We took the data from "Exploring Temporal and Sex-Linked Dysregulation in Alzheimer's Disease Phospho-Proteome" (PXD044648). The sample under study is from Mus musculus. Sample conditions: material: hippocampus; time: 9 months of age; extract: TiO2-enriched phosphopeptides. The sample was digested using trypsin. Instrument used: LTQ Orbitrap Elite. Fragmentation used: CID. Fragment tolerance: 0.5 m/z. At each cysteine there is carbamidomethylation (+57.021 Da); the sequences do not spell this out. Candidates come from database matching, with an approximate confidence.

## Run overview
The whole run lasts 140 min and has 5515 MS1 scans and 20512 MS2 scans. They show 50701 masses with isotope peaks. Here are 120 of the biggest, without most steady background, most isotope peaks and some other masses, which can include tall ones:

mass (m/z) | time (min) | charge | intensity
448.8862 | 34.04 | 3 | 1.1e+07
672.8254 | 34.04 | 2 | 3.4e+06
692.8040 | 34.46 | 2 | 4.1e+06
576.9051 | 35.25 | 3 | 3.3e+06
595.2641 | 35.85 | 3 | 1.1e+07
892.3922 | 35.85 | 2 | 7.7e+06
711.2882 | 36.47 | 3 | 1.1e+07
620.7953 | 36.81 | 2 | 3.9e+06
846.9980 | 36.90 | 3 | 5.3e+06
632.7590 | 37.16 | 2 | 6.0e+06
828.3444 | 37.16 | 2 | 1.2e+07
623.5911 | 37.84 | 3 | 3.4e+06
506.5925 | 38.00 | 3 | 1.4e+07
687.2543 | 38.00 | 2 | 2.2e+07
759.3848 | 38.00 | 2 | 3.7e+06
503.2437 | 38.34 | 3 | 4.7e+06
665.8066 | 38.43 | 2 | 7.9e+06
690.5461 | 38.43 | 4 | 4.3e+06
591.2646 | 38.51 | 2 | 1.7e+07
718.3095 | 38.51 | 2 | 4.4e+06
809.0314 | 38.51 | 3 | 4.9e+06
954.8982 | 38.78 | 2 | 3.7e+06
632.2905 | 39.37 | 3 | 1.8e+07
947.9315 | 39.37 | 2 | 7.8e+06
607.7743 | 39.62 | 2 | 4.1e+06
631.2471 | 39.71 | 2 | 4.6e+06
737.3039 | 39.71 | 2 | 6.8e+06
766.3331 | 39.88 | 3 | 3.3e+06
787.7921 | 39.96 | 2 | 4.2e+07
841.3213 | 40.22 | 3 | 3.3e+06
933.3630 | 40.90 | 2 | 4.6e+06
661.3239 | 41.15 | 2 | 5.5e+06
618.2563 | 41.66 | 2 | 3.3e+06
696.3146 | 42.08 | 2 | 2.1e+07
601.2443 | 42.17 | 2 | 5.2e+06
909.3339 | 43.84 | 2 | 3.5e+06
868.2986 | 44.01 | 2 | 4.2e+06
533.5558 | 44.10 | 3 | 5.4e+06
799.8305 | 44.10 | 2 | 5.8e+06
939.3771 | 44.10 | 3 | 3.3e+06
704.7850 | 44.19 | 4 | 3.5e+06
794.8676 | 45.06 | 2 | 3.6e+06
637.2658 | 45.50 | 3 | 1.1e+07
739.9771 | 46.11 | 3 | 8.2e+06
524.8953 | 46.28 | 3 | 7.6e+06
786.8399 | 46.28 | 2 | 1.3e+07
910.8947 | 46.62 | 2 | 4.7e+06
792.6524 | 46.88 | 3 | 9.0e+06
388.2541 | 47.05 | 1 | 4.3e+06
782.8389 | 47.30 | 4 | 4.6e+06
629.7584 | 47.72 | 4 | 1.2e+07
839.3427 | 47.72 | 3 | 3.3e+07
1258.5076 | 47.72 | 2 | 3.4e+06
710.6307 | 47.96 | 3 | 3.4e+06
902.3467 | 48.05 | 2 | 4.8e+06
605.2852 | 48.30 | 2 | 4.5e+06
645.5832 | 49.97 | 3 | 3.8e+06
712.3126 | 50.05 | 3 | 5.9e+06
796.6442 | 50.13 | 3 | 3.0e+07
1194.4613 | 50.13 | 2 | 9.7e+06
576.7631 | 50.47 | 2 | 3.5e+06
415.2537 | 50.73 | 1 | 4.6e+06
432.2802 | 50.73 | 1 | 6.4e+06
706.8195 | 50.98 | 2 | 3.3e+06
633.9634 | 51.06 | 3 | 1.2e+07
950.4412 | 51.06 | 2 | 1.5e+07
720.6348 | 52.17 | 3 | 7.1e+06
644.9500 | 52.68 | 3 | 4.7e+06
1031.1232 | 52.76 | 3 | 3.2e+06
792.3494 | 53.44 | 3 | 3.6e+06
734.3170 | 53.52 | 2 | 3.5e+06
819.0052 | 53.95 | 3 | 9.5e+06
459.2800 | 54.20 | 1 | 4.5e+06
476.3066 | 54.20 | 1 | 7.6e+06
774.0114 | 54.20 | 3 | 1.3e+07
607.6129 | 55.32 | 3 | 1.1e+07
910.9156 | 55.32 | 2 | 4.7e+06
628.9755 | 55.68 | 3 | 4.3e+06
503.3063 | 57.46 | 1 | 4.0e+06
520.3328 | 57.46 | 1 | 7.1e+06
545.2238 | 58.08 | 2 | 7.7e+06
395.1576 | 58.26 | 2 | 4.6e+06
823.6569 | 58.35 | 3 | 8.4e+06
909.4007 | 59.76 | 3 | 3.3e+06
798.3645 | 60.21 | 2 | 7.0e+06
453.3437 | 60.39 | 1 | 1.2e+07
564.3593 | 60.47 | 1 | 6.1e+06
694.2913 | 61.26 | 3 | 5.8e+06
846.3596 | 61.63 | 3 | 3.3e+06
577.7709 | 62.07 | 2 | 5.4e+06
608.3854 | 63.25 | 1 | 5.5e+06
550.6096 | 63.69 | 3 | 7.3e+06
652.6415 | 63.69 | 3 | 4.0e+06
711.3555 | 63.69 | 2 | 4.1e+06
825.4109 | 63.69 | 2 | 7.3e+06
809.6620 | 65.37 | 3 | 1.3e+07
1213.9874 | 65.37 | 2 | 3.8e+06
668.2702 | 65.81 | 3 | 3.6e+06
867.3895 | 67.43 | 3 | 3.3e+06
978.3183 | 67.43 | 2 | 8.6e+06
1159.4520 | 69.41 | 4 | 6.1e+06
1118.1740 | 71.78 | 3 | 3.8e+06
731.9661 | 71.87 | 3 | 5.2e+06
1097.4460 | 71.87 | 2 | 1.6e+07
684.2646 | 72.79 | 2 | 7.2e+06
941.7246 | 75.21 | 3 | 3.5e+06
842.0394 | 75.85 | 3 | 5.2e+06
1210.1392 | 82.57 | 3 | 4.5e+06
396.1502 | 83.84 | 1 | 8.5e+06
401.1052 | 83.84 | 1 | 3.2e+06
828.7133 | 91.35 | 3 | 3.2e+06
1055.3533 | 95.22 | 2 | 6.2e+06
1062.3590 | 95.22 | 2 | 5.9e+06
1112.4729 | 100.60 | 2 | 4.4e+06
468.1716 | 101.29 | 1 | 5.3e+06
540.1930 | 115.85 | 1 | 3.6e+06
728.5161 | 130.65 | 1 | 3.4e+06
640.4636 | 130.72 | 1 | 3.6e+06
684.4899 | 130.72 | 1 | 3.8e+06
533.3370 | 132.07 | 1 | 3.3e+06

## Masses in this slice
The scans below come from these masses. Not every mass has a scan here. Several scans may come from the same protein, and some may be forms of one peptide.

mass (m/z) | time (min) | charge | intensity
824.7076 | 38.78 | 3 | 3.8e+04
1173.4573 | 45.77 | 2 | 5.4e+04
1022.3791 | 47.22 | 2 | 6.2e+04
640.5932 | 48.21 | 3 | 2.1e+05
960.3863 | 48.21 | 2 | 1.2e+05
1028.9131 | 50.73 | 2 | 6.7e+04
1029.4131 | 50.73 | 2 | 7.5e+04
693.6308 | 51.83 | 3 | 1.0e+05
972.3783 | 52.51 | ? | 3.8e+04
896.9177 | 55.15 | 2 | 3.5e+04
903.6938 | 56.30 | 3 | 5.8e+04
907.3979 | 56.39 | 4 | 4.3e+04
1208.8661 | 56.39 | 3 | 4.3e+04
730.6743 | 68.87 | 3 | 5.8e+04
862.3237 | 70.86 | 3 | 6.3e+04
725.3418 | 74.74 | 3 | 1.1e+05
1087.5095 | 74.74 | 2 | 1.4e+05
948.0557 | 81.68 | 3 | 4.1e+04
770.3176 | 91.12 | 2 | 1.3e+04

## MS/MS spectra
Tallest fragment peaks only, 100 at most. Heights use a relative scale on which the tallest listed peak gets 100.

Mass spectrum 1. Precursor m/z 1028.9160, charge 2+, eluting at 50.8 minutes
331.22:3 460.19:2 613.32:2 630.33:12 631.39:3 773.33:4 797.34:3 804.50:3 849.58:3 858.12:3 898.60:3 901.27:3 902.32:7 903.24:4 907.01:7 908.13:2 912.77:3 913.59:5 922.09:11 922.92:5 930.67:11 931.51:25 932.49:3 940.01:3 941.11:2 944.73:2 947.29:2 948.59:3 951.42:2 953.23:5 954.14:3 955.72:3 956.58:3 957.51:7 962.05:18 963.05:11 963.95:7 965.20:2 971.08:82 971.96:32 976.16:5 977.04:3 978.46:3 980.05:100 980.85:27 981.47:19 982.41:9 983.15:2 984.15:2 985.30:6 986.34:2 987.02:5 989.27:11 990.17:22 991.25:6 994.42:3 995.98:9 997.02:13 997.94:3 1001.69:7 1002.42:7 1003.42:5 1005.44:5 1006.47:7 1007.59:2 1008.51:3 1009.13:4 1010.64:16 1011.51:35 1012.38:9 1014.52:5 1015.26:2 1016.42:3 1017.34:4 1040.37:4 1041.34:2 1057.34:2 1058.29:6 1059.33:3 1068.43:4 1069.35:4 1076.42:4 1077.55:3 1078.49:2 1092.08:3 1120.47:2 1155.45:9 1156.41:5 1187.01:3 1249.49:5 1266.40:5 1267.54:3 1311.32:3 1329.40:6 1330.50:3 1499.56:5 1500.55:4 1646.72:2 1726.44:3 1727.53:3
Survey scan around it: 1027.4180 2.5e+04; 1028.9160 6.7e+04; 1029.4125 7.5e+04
Peak identities: 331.22: y3 +LAK | 630.33: y6 +PSD | 797.34: y7 +S[+79.9663] | 981.47: y9 +PS | 1068.43: y10 +S | 1155.45: y11 +S | 1499.56: y14 +SQE | 1646.72: y15 +F | 773.33: b6 | 902.32: b7 +E | 989.27: b8 +S | 1076.42: b9 +S | 613.32: y6-NH3 | 1057.34: y11-H3PO4 | 460.19: b4-H3PO4 | 978.46: b9-H3PO4 | 1058.29: b9-H2O | 1329.40: b12-H3PO4 | 980.05: p-H3PO4 2+ | 631.39: y6 isotope | 903.24: b7 isotope | 982.41: y9 isotope | 1077.55: b9 isotope | 1330.50: b12-H3PO4 isotope | 1500.55: y14 isotope
Best candidate: KDS[+79.9663]FSQESSPSS[+79.9663]PSDLAK (leaning) / KDS[+79.9663]FSQESSPSSPS[+79.9663]DLAK (doubtful) / KDSFS[+79.9663]QESSPSS[+79.9663]PSDLAK (doubtful)
Localization is not certain.
Source protein: Protein piccolo (Pclo, Q9QYX7)

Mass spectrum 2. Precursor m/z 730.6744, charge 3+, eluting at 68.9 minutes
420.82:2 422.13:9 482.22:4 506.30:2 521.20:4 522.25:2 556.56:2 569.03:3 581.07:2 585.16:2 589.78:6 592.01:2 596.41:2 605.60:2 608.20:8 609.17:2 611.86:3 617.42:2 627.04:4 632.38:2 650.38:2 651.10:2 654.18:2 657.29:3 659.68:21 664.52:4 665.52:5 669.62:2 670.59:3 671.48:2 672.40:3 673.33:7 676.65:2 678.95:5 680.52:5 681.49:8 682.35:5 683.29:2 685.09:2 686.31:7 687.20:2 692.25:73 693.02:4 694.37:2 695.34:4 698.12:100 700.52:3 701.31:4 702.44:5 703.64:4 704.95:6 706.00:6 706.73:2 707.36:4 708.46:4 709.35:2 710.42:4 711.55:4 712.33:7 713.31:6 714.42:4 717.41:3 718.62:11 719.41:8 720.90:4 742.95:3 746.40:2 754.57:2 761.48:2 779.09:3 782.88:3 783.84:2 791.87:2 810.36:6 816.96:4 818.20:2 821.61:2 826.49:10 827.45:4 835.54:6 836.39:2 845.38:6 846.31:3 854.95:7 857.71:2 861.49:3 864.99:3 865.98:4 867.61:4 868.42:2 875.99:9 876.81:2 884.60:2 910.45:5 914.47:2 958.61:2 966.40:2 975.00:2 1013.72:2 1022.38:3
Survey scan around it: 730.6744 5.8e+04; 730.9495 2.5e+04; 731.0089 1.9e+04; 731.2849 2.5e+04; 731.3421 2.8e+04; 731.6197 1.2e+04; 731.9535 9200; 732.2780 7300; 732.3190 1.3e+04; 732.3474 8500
Peak identities: 422.13: y3 +M[+15.9949]QK | 521.20: y4 +V | 608.20: y5 +S | 482.22: b5 | 845.38: b8 +SLY | 914.47: b9-H3PO4 | 718.62: b13-H2O 2+ | 826.49: b15-H2O 2+ | 875.99: b16-H2O 2+ | 698.12: p-H3PO4 3+ | 522.25: y4 isotope | 609.17: y5 isotope | 846.31: b8 isotope
Best candidate: LPTAVSLYS[+79.9663]PTDEQSVM[+15.9949]QK (confident)
Source protein: Protein piccolo (Pclo, Q9QYX7)

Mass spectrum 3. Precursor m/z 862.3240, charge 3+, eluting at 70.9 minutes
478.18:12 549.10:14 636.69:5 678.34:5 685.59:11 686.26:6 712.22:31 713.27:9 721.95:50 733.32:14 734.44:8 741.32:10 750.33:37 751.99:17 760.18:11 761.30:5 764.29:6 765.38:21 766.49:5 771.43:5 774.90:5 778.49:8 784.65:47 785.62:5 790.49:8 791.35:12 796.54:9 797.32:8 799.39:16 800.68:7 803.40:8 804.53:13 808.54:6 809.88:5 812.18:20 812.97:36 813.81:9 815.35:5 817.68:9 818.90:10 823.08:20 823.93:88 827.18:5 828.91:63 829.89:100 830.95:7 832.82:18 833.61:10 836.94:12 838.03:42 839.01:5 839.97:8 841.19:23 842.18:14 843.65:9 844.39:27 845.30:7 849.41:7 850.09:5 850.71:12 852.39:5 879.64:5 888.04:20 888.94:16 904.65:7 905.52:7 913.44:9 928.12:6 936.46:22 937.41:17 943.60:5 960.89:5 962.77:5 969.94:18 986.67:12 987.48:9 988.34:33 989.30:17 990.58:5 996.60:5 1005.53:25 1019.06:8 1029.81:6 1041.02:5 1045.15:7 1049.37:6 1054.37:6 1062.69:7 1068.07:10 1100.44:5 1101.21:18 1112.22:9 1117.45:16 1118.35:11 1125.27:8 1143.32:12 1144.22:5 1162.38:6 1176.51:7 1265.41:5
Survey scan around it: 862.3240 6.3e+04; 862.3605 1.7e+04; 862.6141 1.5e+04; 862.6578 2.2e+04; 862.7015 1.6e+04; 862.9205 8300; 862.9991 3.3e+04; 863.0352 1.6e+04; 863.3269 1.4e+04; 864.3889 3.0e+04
Peak identities: 478.18: y4 | 549.10: y5 +A | 712.22: y6 +Y | 841.19: y7 +E | 988.34: y8 +F | 1117.45: y9 +E | 721.95: y12 2+ +PDL | 765.38: y13 2+ +S | 913.44: y15 2+ +S[+79.9663]E | 760.18: b6 | 1143.32: b9 +S[+79.9663]ES | 678.34: b11 2+ +PD | 799.39: b13 2+ +LE | 1054.37: b17 2+ | 1125.27: b9-H2O | 685.59: b12-H3PO4 2+ | 750.33: b13-H3PO4 2+ | 823.93: b14-H3PO4 2+ | 969.94: b16-H3PO4 2+ | 1005.53: b17-H3PO4 2+ | 713.27: y6 isotope | 761.30: b6 isotope | 842.18: y7 isotope | 989.30: y8 isotope | 1118.35: y9 isotope | 1144.22: b9 isotope
Best candidate: KDS[+79.9663]EGYS[+79.9663]ESPDLEFEYADTDK (tentative) / KDSEGY[+79.9663]S[+79.9663]ESPDLEFEYADTDK (doubtful) / KDS[+79.9663]EGYSES[+79.9663]PDLEFEYADTDK (doubtful) / KDS[+79.9663]EGY[+79.9663]SESPDLEFEYADTDK (doubtful)
Localization is not certain.
Source protein: Striatin-interacting protein 1 (Strip1, Q8C079)

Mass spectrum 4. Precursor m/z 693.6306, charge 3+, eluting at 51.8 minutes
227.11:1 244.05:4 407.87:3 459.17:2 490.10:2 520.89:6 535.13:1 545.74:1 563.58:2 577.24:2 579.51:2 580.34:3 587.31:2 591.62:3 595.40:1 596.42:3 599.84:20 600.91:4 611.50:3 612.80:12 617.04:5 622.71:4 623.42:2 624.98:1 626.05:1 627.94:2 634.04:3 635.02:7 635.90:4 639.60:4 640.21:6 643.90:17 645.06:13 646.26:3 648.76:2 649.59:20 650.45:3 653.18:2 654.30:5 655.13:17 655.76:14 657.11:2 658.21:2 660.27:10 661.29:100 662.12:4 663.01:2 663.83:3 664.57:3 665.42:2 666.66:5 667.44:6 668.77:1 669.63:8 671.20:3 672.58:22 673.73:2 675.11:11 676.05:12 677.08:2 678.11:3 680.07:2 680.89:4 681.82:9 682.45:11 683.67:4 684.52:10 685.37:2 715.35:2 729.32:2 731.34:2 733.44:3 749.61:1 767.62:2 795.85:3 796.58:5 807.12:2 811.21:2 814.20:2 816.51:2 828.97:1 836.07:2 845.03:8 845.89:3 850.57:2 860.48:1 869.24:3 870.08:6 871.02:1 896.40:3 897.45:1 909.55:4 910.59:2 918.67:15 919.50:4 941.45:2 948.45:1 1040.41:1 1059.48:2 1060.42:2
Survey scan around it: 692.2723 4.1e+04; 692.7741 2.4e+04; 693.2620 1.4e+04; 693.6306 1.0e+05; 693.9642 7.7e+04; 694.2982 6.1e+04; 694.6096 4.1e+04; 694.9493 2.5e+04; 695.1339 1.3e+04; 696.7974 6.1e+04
Peak identities: 715.35: y5 | 577.24: y9 2+ | 729.32: y11 2+ +HS[+79.9663] | 816.51: y13 2+ +SS | 845.03: y14 2+ +G | 918.67: y15 2+ +F | 612.80: y15 3+ | 244.05: b2 +DQ | 941.45: b9-H3PO4 | 634.04: b12-H3PO4 2+ | 661.29: p-H3PO4 3+
Best candidate: DQFGSSHS[+79.9663]LPEVQQHM[+15.9949]R (fairly confident)
Source protein: Protein piccolo (Pclo, Q9QYX7)

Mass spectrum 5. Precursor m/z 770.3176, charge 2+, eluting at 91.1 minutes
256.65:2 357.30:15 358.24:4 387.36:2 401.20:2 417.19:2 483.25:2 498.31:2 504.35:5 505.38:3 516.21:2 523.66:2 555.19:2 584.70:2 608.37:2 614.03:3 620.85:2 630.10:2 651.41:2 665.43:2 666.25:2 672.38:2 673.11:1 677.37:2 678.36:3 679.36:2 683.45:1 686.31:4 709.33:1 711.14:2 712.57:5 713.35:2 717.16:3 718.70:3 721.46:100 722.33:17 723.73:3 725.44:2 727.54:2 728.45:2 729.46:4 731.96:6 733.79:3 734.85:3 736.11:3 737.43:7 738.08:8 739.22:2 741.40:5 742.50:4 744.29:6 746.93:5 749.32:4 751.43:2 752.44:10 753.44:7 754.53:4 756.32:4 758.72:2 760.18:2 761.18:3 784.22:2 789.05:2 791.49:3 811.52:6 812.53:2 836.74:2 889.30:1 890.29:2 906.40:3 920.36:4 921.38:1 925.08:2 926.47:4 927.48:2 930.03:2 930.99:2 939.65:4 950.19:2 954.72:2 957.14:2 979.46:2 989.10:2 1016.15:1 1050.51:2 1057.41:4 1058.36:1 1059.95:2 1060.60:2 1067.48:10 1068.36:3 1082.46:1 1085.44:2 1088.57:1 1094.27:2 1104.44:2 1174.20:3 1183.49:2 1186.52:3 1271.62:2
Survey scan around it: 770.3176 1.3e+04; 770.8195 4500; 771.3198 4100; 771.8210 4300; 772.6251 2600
Peak identities: 357.30: y3 +PLK | 504.35: y4 +F | 811.52: y6 +CF | 926.47: y7 +D | 1057.41: y8 +M | 1186.52: y9 +E | 483.25: b4 | 516.21: b5-H3PO4 | 1085.44: b9-H3PO4 | 721.46: p-H3PO4 2+ | 358.24: y3 isotope | 812.53: y6 isotope | 927.48: y7 isotope | 1058.36: y8 isotope
Best candidate: SS[+79.9663]VEMDCFFPLK (tentative) / S[+79.9663]SVEMDCFFPLK (tentative)
Localization is not certain.
Source protein: Kalirin (Kalrn, A2CG49)

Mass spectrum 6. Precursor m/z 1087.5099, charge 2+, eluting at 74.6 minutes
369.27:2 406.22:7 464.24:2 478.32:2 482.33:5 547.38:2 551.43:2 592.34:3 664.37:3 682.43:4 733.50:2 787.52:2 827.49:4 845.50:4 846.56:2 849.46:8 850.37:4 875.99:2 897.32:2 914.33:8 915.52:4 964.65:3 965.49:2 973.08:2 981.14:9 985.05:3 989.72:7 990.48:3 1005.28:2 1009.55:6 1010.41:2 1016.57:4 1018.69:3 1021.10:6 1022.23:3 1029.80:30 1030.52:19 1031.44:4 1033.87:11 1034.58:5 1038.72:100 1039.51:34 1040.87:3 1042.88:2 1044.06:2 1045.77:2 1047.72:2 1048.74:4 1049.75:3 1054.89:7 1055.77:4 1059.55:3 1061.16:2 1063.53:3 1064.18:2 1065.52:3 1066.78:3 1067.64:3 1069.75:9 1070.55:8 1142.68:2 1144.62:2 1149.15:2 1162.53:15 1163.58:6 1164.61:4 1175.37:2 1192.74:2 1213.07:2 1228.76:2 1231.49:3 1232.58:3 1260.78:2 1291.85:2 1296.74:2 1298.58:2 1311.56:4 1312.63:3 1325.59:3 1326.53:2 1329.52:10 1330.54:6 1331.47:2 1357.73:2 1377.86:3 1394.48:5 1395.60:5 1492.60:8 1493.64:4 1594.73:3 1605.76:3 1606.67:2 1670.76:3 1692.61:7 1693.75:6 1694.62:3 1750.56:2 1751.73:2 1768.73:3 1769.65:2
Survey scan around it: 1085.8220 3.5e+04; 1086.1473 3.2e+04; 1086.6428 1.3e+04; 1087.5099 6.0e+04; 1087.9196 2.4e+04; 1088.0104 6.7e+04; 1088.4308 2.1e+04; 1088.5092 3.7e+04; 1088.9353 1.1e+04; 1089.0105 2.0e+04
Against scan 2, this peptide measures about 16.00 Da lighter. The peaks in common include that scan's b5 and b8. Shifted by that mass: that scan's y3 to 406.22, y5 to 592.34.
Peak identities: 406.22: y3 +MQK | 592.34: y5 +SV | 849.46: y7 +EQ | 1065.52: y9 +TD | 1162.53: y10 +P | 1329.52: y11 +S[+79.9663] | 1492.60: y12 +Y | 1605.76: y13 +L | 482.33: b5 | 682.43: b7 +SL | 845.50: b8 +Y | 1325.59: b12 | 1768.73: b16 | 1144.62: y10-H2O | 1231.49: y11-H3PO4 | 1311.56: y11-H2O | 1594.73: y14-H3PO4 | 464.24: b5-H2O | 551.43: b6-H2O | 664.37: b7-H2O | 827.49: b8-H2O | 914.33: b9-H3PO4 | 1670.76: b16-H3PO4 | 1038.72: p-H3PO4 2+ | 846.56: b8 isotope | 850.37: y7 isotope | 915.52: b9-H3PO4 isotope | 1163.58: y10 isotope | 1232.58: y11-H3PO4 isotope | 1312.63: y11-H2O isotope | 1326.53: b12 isotope | 1330.54: y11 isotope | 1493.64: y12 isotope | 1606.67: y13 isotope | 1769.65: b16 isotope
Best candidate: LPTAVSLYS[+79.9663]PTDEQSVMQK (confident)
Source protein: Protein piccolo (Pclo, Q9QYX7)

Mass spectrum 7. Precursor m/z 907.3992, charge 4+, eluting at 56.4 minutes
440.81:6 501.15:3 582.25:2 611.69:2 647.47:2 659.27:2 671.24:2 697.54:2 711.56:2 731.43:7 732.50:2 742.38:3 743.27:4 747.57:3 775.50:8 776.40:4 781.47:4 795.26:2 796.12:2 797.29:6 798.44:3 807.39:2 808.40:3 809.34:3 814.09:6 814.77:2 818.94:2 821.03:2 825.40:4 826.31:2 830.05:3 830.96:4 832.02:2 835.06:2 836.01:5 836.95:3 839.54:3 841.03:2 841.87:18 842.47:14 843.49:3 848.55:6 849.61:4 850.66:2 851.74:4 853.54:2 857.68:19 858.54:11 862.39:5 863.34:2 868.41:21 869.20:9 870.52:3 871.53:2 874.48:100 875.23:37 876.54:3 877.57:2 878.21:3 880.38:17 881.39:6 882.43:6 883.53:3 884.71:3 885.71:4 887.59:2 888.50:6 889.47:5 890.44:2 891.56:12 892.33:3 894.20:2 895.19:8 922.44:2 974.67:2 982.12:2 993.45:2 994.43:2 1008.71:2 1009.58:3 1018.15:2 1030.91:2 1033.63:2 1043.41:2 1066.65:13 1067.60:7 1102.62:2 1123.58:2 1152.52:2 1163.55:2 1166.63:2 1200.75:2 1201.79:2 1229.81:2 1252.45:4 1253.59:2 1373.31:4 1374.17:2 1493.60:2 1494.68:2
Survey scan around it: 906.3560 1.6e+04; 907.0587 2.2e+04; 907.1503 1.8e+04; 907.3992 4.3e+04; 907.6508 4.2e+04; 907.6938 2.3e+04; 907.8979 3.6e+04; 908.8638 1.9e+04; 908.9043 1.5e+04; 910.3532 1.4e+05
Peak identities: 880.38: y8 | 874.48: y16 2+ | 1066.65: y20 2+ | 1166.63: y22 2+ +EA | 501.15: b5 | 797.29: b8 +PAQ | 1493.60: b15 | 862.39: y8-H2O | 1152.52: y11-H3PO4 | 798.44: b8 isotope | 863.34: y8-H2O isotope | 881.39: y8 isotope | 1494.68: b15 isotope
Best candidate: DGQAEPAQPEQAAEAPAESSAQPNQLEPGASS[+79.9663]PER as its M+2 isotope (leaning) / DGQAEPAQPEQAAEAPAESSAQPNQLEPGAS[+79.9663]SPER as its M+2 isotope (doubtful)
Localization is not certain.
Source protein: Zinc finger and BTB domain-containing protein 20 (Zbtb20, Q8K0L9)

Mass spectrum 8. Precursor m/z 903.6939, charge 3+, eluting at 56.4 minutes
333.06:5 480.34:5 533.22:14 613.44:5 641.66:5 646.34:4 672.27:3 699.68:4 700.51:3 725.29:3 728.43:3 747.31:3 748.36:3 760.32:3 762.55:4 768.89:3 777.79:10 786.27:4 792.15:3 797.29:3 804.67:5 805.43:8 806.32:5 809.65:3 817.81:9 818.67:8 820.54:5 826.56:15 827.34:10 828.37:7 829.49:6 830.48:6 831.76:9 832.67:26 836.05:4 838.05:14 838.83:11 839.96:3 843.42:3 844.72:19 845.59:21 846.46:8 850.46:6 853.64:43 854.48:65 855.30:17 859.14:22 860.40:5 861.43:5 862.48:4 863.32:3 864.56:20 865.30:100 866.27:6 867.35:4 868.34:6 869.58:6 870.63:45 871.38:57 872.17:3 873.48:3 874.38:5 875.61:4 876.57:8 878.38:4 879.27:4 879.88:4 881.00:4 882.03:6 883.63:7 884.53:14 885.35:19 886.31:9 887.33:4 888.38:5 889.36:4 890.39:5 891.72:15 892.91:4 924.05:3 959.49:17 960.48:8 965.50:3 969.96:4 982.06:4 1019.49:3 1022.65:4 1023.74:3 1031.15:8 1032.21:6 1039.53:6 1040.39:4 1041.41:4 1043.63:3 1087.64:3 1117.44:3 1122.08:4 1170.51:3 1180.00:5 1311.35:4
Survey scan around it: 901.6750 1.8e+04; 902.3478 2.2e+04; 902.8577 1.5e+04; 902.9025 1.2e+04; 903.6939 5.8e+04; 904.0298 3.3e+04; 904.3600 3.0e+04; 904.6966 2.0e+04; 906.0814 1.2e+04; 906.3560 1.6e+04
Peak identities: 533.22: y5 | 646.34: y6 +I | 959.49: y9 +PDT | 1087.64: y10 +Q | 672.27: b6 | 884.53: y17-H3PO4 2+ | 871.38: p-H3PO4 3+ | 960.48: y9 isotope
Best candidate: RDGVEDGDSQGDGS[+79.9663]S[+79.9663]QPDTISIASR (tentative) / RDGVEDGDS[+79.9663]QGDGSS[+79.9663]QPDTISIASR (doubtful) / RDGVEDGDS[+79.9663]QGDGS[+79.9663]SQPDTISIASR (doubtful)
Localization is not certain.
Source protein: Kalirin (Kalrn, A2CG49)

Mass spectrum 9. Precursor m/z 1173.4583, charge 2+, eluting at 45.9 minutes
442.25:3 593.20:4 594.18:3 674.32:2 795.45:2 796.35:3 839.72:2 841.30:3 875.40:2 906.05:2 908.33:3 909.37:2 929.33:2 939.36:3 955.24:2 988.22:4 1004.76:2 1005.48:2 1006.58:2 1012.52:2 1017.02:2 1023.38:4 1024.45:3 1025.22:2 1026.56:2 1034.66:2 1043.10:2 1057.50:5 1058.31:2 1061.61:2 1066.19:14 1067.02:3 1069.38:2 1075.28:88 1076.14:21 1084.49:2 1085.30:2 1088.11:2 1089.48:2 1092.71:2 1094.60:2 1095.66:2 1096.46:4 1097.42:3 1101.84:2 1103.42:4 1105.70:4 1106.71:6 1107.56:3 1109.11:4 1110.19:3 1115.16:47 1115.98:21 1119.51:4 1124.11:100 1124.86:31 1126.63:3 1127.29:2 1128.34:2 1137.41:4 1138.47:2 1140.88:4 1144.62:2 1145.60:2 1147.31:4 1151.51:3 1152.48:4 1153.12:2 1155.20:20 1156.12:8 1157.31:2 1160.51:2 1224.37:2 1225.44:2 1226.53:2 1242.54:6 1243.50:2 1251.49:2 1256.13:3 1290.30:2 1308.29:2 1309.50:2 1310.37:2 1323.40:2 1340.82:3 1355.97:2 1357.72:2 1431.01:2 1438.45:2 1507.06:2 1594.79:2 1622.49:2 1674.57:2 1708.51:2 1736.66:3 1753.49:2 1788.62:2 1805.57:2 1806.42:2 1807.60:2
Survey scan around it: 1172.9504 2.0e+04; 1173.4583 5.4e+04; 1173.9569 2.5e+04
Peak identities: 442.25: y4 | 939.36: y8 | 1155.20: y10 +SE | 1242.54: y11 +S | 593.20: b5 | 988.22: b8 +S[+79.9663]VE | 1103.42: b9 +D | 1622.49: b14 | 1736.66: b15 +N | 1057.50: y10-H3PO4 | 1137.41: y10-H2O | 1144.62: y11-H3PO4 | 1224.37: y11-H2O | 1005.48: b9-H3PO4 | 1308.29: b12-H3PO4 | 1805.57: b16-H3PO4 | 1075.28: a9 | 1124.11: p-H3PO4 2+ | 1058.31: y10-H3PO4 isotope | 1156.12: y10 isotope | 1243.50: y11 isotope
Best candidate: RASYDS[+79.9663]VEDSSESENS[+79.9663]PVAR as its M+1 isotope (leaning) / RAS[+79.9663]YDSVEDSSESENS[+79.9663]PVAR as its M+1 isotope (doubtful)
Localization is not certain.
Source protein: Protein piccolo (Pclo, Q9QYX7)

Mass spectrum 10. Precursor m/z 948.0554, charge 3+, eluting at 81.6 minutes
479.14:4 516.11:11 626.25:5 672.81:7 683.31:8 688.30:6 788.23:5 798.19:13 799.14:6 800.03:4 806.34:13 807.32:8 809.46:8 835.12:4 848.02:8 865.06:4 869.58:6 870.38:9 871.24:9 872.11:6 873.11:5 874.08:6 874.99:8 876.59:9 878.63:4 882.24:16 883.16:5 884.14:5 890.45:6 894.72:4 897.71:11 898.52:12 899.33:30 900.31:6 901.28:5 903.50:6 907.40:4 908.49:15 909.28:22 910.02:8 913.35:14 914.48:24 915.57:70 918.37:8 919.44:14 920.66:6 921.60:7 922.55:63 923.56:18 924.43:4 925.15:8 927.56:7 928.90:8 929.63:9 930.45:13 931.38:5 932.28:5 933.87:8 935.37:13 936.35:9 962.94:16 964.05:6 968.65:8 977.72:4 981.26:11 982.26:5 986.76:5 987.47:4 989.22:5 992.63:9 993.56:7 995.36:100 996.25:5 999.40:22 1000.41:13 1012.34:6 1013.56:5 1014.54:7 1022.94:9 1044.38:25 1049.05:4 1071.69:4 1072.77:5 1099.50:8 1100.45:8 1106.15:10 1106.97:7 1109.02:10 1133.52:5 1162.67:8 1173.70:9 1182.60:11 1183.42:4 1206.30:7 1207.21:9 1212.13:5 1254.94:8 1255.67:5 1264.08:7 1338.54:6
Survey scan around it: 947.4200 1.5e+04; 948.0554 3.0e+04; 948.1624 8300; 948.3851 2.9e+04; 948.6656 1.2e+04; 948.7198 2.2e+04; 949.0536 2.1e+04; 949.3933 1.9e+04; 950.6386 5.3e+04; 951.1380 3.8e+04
Peak identities: 516.11: y4 | 683.31: y5 +S[+79.9663] | 798.19: y6 +D | 899.33: y7 +T | 1012.34: y8 +L | 1099.50: y9 +S | 688.30: y11 2+ +M[+15.9949]E | 809.46: y13 2+ +LE | 922.55: y15 2+ +PE | 1109.02: y18 2+ +DEE | 1182.60: y19 2+ +F | 1264.08: y20 2+ +Y | 479.14: b4 | 626.25: b5 +F | 870.38: b7 +DE | 999.40: b8 +E | 1338.54: b11 +PEL | 1022.94: b17 2+ | 882.24: y7-NH3 | 914.48: y8-H3PO4 | 995.36: y8-NH3 | 915.57: p-H3PO4 3+ | 799.14: y6 isotope | 883.16: y7-NH3 isotope | 900.31: y7 isotope | 996.25: y8-NH3 isotope | 1000.41: b8 isotope
Best candidate: TTLYFDEEPELEM[+15.9949]ESLTDS[+79.9663]PEDR (confident)
Source protein: Protein piccolo (Pclo, Q9QYX7)

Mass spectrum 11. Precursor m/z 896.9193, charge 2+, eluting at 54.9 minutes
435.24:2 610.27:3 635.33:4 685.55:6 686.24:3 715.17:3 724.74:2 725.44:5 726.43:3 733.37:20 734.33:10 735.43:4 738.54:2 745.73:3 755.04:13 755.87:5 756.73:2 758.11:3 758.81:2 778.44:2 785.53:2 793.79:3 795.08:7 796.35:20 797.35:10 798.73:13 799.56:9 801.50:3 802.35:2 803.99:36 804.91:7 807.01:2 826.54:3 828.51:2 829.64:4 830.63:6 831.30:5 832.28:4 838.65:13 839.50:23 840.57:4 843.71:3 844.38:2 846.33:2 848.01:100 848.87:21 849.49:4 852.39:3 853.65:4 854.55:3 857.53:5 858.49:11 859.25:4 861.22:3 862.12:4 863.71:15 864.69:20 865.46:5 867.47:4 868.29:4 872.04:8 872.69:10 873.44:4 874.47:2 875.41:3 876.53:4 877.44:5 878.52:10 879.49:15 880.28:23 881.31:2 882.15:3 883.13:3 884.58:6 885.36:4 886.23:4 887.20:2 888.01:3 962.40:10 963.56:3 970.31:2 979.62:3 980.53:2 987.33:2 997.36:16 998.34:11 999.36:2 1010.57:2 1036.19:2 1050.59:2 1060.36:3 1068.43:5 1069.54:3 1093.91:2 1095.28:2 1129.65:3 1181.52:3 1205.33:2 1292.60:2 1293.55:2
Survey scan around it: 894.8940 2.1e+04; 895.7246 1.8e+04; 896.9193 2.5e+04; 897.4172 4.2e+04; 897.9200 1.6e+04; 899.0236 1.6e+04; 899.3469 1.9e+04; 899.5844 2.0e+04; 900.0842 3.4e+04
Peak identities: 733.37: y6 | 997.36: y8 +PS[+79.9663] | 1068.43: y9 +A | 1181.52: y10 +L | 803.99: y14 2+ | 725.44: b7 | 796.35: b8 +A | 1060.36: b10 +PS[+79.9663] | 635.33: y6-H3PO4 | 970.31: y9-H3PO4 | 755.04: y14-H3PO4 2+ | 778.44: b8-H2O | 875.41: b9-H2O | 962.40: b10-H3PO4 | 848.01: p-H3PO4 2+ | 734.33: y6 isotope | 797.35: b8 isotope | 963.56: b10-H3PO4 isotope | 998.34: y8 isotope | 1069.54: y9 isotope
Best candidate: ADPTVQLAPS[+79.9663]PPKS[+79.9663]PK (confident)
Source protein: Protein piccolo (Pclo, Q9QYX7)

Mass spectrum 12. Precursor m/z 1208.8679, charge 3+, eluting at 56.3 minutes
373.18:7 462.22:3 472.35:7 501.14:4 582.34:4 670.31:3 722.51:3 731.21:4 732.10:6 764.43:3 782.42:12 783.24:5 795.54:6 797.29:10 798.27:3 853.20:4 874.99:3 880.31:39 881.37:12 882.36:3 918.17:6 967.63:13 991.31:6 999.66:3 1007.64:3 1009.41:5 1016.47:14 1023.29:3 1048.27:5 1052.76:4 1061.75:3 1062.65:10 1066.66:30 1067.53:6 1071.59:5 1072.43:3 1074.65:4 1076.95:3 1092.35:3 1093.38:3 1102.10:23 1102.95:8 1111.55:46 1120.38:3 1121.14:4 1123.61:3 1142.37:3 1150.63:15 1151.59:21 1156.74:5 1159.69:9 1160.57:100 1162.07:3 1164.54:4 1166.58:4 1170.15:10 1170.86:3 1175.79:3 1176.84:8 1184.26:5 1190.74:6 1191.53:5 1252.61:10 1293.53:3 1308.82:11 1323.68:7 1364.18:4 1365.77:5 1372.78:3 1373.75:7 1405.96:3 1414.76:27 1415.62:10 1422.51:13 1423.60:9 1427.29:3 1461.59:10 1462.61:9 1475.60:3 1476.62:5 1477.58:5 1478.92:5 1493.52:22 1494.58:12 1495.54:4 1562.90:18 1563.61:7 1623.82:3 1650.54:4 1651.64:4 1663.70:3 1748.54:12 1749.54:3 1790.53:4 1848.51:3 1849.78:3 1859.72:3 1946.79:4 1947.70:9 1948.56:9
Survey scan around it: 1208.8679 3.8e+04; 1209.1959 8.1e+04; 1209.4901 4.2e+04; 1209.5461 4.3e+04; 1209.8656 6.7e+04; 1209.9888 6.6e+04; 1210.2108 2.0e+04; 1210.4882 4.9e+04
Peak identities: 880.31: y8 | 1461.59: y13 | 1066.66: y20 2+ | 1102.10: y21 2+ +A | 1166.58: y22 2+ +E | 1414.76: y27 2+ | 1562.90: y30 2+ +PAQ | 501.14: b5 | 797.29: b8 +PAQ | 1151.59: b11 +PEQ | 1293.53: b13 +AA | 1422.51: b14 +E | 1493.52: b15 +A | 1308.82: b26 2+ | 782.42: y8-H3PO4 | 991.31: y9-H2O | 1365.77: y27-H3PO4 2+ | 1475.60: b15-H2O | 1859.72: b19-H2O | 1563.61: b32-H3PO4 2+ | 798.27: b8 isotope | 881.37: y8 isotope | 1423.60: b14 isotope | 1462.61: y13 isotope | 1494.58: b15 isotope
Best candidate: DGQAEPAQPEQAAEAPAESSAQPNQLEPGASS[+79.9663]PER (leaning) / DGQAEPAQPEQAAEAPAESSAQPNQLEPGAS[+79.9663]SPER (doubtful)
Localization is not certain.
Source protein: Zinc finger and BTB domain-containing protein 20 (Zbtb20, Q8K0L9)

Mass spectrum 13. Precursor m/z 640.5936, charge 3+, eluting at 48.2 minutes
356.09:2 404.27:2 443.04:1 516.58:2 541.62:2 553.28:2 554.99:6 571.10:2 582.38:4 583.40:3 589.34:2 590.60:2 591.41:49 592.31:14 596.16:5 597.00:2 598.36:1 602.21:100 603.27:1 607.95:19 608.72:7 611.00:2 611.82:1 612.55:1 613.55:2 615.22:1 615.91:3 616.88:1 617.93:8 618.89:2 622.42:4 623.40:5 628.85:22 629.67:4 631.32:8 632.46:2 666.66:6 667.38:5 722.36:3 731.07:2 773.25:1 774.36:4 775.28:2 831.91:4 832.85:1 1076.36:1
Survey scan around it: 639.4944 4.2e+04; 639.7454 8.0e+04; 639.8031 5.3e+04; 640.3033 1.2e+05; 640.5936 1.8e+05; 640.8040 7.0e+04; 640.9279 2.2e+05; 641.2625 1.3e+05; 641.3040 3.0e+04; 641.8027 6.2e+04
Peak identities: 404.27: y6 2+ | 666.66: y11 2+ | 731.07: y12 2+ +Q | 774.36: y13 2+ +S | 831.91: y14 2+ +D | 617.93: y11-H3PO4 2+ | 607.95: p-H3PO4 3+
Best candidate: QEDSQGS[+79.9663]GEDEDFIRK (fairly confident)
Source protein: Protein piccolo (Pclo, Q9QYX7)

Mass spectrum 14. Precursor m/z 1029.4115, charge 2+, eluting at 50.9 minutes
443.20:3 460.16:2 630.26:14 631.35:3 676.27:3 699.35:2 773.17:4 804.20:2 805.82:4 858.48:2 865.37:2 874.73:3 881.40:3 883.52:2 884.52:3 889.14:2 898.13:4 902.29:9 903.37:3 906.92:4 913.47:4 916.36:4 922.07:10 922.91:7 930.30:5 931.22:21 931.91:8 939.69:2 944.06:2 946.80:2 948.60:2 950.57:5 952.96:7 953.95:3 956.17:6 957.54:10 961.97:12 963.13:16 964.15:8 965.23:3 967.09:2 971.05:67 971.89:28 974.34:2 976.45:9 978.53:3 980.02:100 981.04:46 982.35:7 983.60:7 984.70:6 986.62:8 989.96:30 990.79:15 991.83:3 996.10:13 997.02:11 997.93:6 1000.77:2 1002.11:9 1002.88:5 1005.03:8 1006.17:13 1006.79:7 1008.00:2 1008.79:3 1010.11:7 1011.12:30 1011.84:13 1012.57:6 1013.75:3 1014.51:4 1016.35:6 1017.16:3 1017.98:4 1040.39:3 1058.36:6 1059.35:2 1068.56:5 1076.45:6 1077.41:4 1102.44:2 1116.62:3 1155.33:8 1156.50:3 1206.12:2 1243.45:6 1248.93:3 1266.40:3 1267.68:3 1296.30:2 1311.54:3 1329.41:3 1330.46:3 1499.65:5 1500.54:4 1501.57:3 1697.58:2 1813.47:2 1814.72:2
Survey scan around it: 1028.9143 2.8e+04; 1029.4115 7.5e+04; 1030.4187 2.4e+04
Peak identities: 630.26: y6 | 1499.65: y14 | 1813.47: y16 +S[+79.9663]F | 773.17: b6 | 902.29: b7 +E | 1076.45: b9 +SS | 699.35: y7-H3PO4 | 1266.40: y12-H2O | 460.16: b4-H3PO4 | 804.20: b7-H3PO4 | 971.05: b8-H2O | 1058.36: b9-H2O | 1243.45: b11-NH3 | 1329.41: b12-H3PO4 | 1155.33: y11 or b10-H2O | 980.02: p-H3PO4 2+ | 631.35: y6 isotope | 903.37: b7 isotope | 971.89: b8-H2O isotope | 1077.41: b9 isotope | 1330.46: b12-H3PO4 isotope | 1500.54: y14 isotope
Best candidate: KDS[+79.9663]FSQESSPSS[+79.9663]PSDLAK as its M+1 isotope (leaning) / KDSFS[+79.9663]QESSPSS[+79.9663]PSDLAK as its M+1 isotope (doubtful) / KDS[+79.9663]FSQESSPS[+79.9663]SPSDLAK as its M+1 isotope (doubtful)
Localization is not certain.
Source protein: Protein piccolo (Pclo, Q9QYX7)

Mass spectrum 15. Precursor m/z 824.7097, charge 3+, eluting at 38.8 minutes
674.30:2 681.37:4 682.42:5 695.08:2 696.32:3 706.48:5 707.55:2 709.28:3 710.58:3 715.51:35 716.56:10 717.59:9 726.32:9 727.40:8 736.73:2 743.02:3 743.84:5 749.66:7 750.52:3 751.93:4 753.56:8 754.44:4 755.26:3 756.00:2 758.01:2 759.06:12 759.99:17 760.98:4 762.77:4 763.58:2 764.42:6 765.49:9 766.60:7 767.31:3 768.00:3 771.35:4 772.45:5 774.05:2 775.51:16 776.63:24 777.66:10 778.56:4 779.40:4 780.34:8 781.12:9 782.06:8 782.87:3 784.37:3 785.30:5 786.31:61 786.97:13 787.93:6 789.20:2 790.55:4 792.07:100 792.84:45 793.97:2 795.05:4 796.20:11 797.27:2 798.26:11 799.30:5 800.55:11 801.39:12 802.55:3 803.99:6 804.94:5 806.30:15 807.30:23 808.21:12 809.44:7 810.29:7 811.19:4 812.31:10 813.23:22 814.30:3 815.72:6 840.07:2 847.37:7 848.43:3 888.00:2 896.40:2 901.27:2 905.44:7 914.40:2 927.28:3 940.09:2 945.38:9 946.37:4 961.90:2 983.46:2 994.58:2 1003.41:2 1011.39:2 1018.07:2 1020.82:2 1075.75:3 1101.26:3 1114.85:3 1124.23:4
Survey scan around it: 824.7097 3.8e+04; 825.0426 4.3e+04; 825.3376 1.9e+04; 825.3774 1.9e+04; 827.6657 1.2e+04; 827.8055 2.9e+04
Peak identities: 905.44: y8 | 715.51: y13 2+ | 945.38: b8-H3PO4 | 775.51: b13-H2O 2+ | 792.07: p-H3PO4 3+ | 946.37: b8-H3PO4 isotope
Best candidate: KPERTS[+79.9663]PS[+79.9663]PPTQTPHQEAAPR (doubtful) / KPERTS[+79.9663]PSPPTQT[+79.9663]PHQEAAPR (doubtful)
Localization is not certain.
Source protein: Anion exchange protein 2 (Slc4a2, P13808), if the peptide is right

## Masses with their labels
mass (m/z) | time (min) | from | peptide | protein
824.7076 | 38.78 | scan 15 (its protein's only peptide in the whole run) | KPERTS[+79.9663]PS[+79.9663]PPTQTPHQEAAPR (only a guess) | Slc4a2, if the peptide is right (rests on one peptide)
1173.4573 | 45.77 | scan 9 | RASYDS[+79.9663]VEDSSESENS[+79.9663]PVAR as its M+1 isotope (site uncertain) | Pclo
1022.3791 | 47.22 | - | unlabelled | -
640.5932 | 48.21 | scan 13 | QEDSQGS[+79.9663]GEDEDFIRK | Pclo
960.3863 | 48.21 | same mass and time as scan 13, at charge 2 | QEDSQGS[+79.9663]GEDEDFIRK | Pclo
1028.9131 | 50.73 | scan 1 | KDS[+79.9663]FSQESSPSS[+79.9663]PSDLAK (site uncertain) | Pclo
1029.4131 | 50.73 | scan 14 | KDS[+79.9663]FSQESSPSS[+79.9663]PSDLAK as its M+1 isotope (site uncertain) | Pclo
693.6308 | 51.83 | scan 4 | DQFGSSHS[+79.9663]LPEVQQHM[+15.9949]R | Pclo
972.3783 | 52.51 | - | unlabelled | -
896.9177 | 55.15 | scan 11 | ADPTVQLAPS[+79.9663]PPKS[+79.9663]PK | Pclo
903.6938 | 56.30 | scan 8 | RDGVEDGDSQGDGS[+79.9663]S[+79.9663]QPDTISIASR (site uncertain) | Kalrn
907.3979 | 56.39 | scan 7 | DGQAEPAQPEQAAEAPAESSAQPNQLEPGASS[+79.9663]PER as its M+2 isotope (site uncertain) | Zbtb20
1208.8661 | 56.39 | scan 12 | DGQAEPAQPEQAAEAPAESSAQPNQLEPGASS[+79.9663]PER (site uncertain) | Zbtb20
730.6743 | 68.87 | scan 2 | LPTAVSLYS[+79.9663]PTDEQSVM[+15.9949]QK | Pclo
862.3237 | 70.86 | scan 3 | KDS[+79.9663]EGYS[+79.9663]ESPDLEFEYADTDK (site uncertain) | Strip1
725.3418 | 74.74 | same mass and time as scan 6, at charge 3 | LPTAVSLYS[+79.9663]PTDEQSVMQK | Pclo
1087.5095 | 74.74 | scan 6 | LPTAVSLYS[+79.9663]PTDEQSVMQK | Pclo
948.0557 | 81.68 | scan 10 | TTLYFDEEPELEM[+15.9949]ESLTDS[+79.9663]PEDR | Pclo
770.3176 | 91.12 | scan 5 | SS[+79.9663]VEMDCFFPLK (site uncertain) | Kalrn

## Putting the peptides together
- Scans 1, 2, 4, 6, 9, 10, 11, 13 and 14: 7 peptides of Protein piccolo (Pclo, Q9QYX7). These scans cover residues 1330-1347, 1442-1461, 1478-1493, 1624-1646, 1821-1839, 3536-3551 and 4318-4334 of its 5068 residues.
- Scans 5 and 8: 2 peptides of Kalirin (Kalrn, A2CG49). These scans cover residues 1582-1606 and 1686-1697 of its 2964 residues.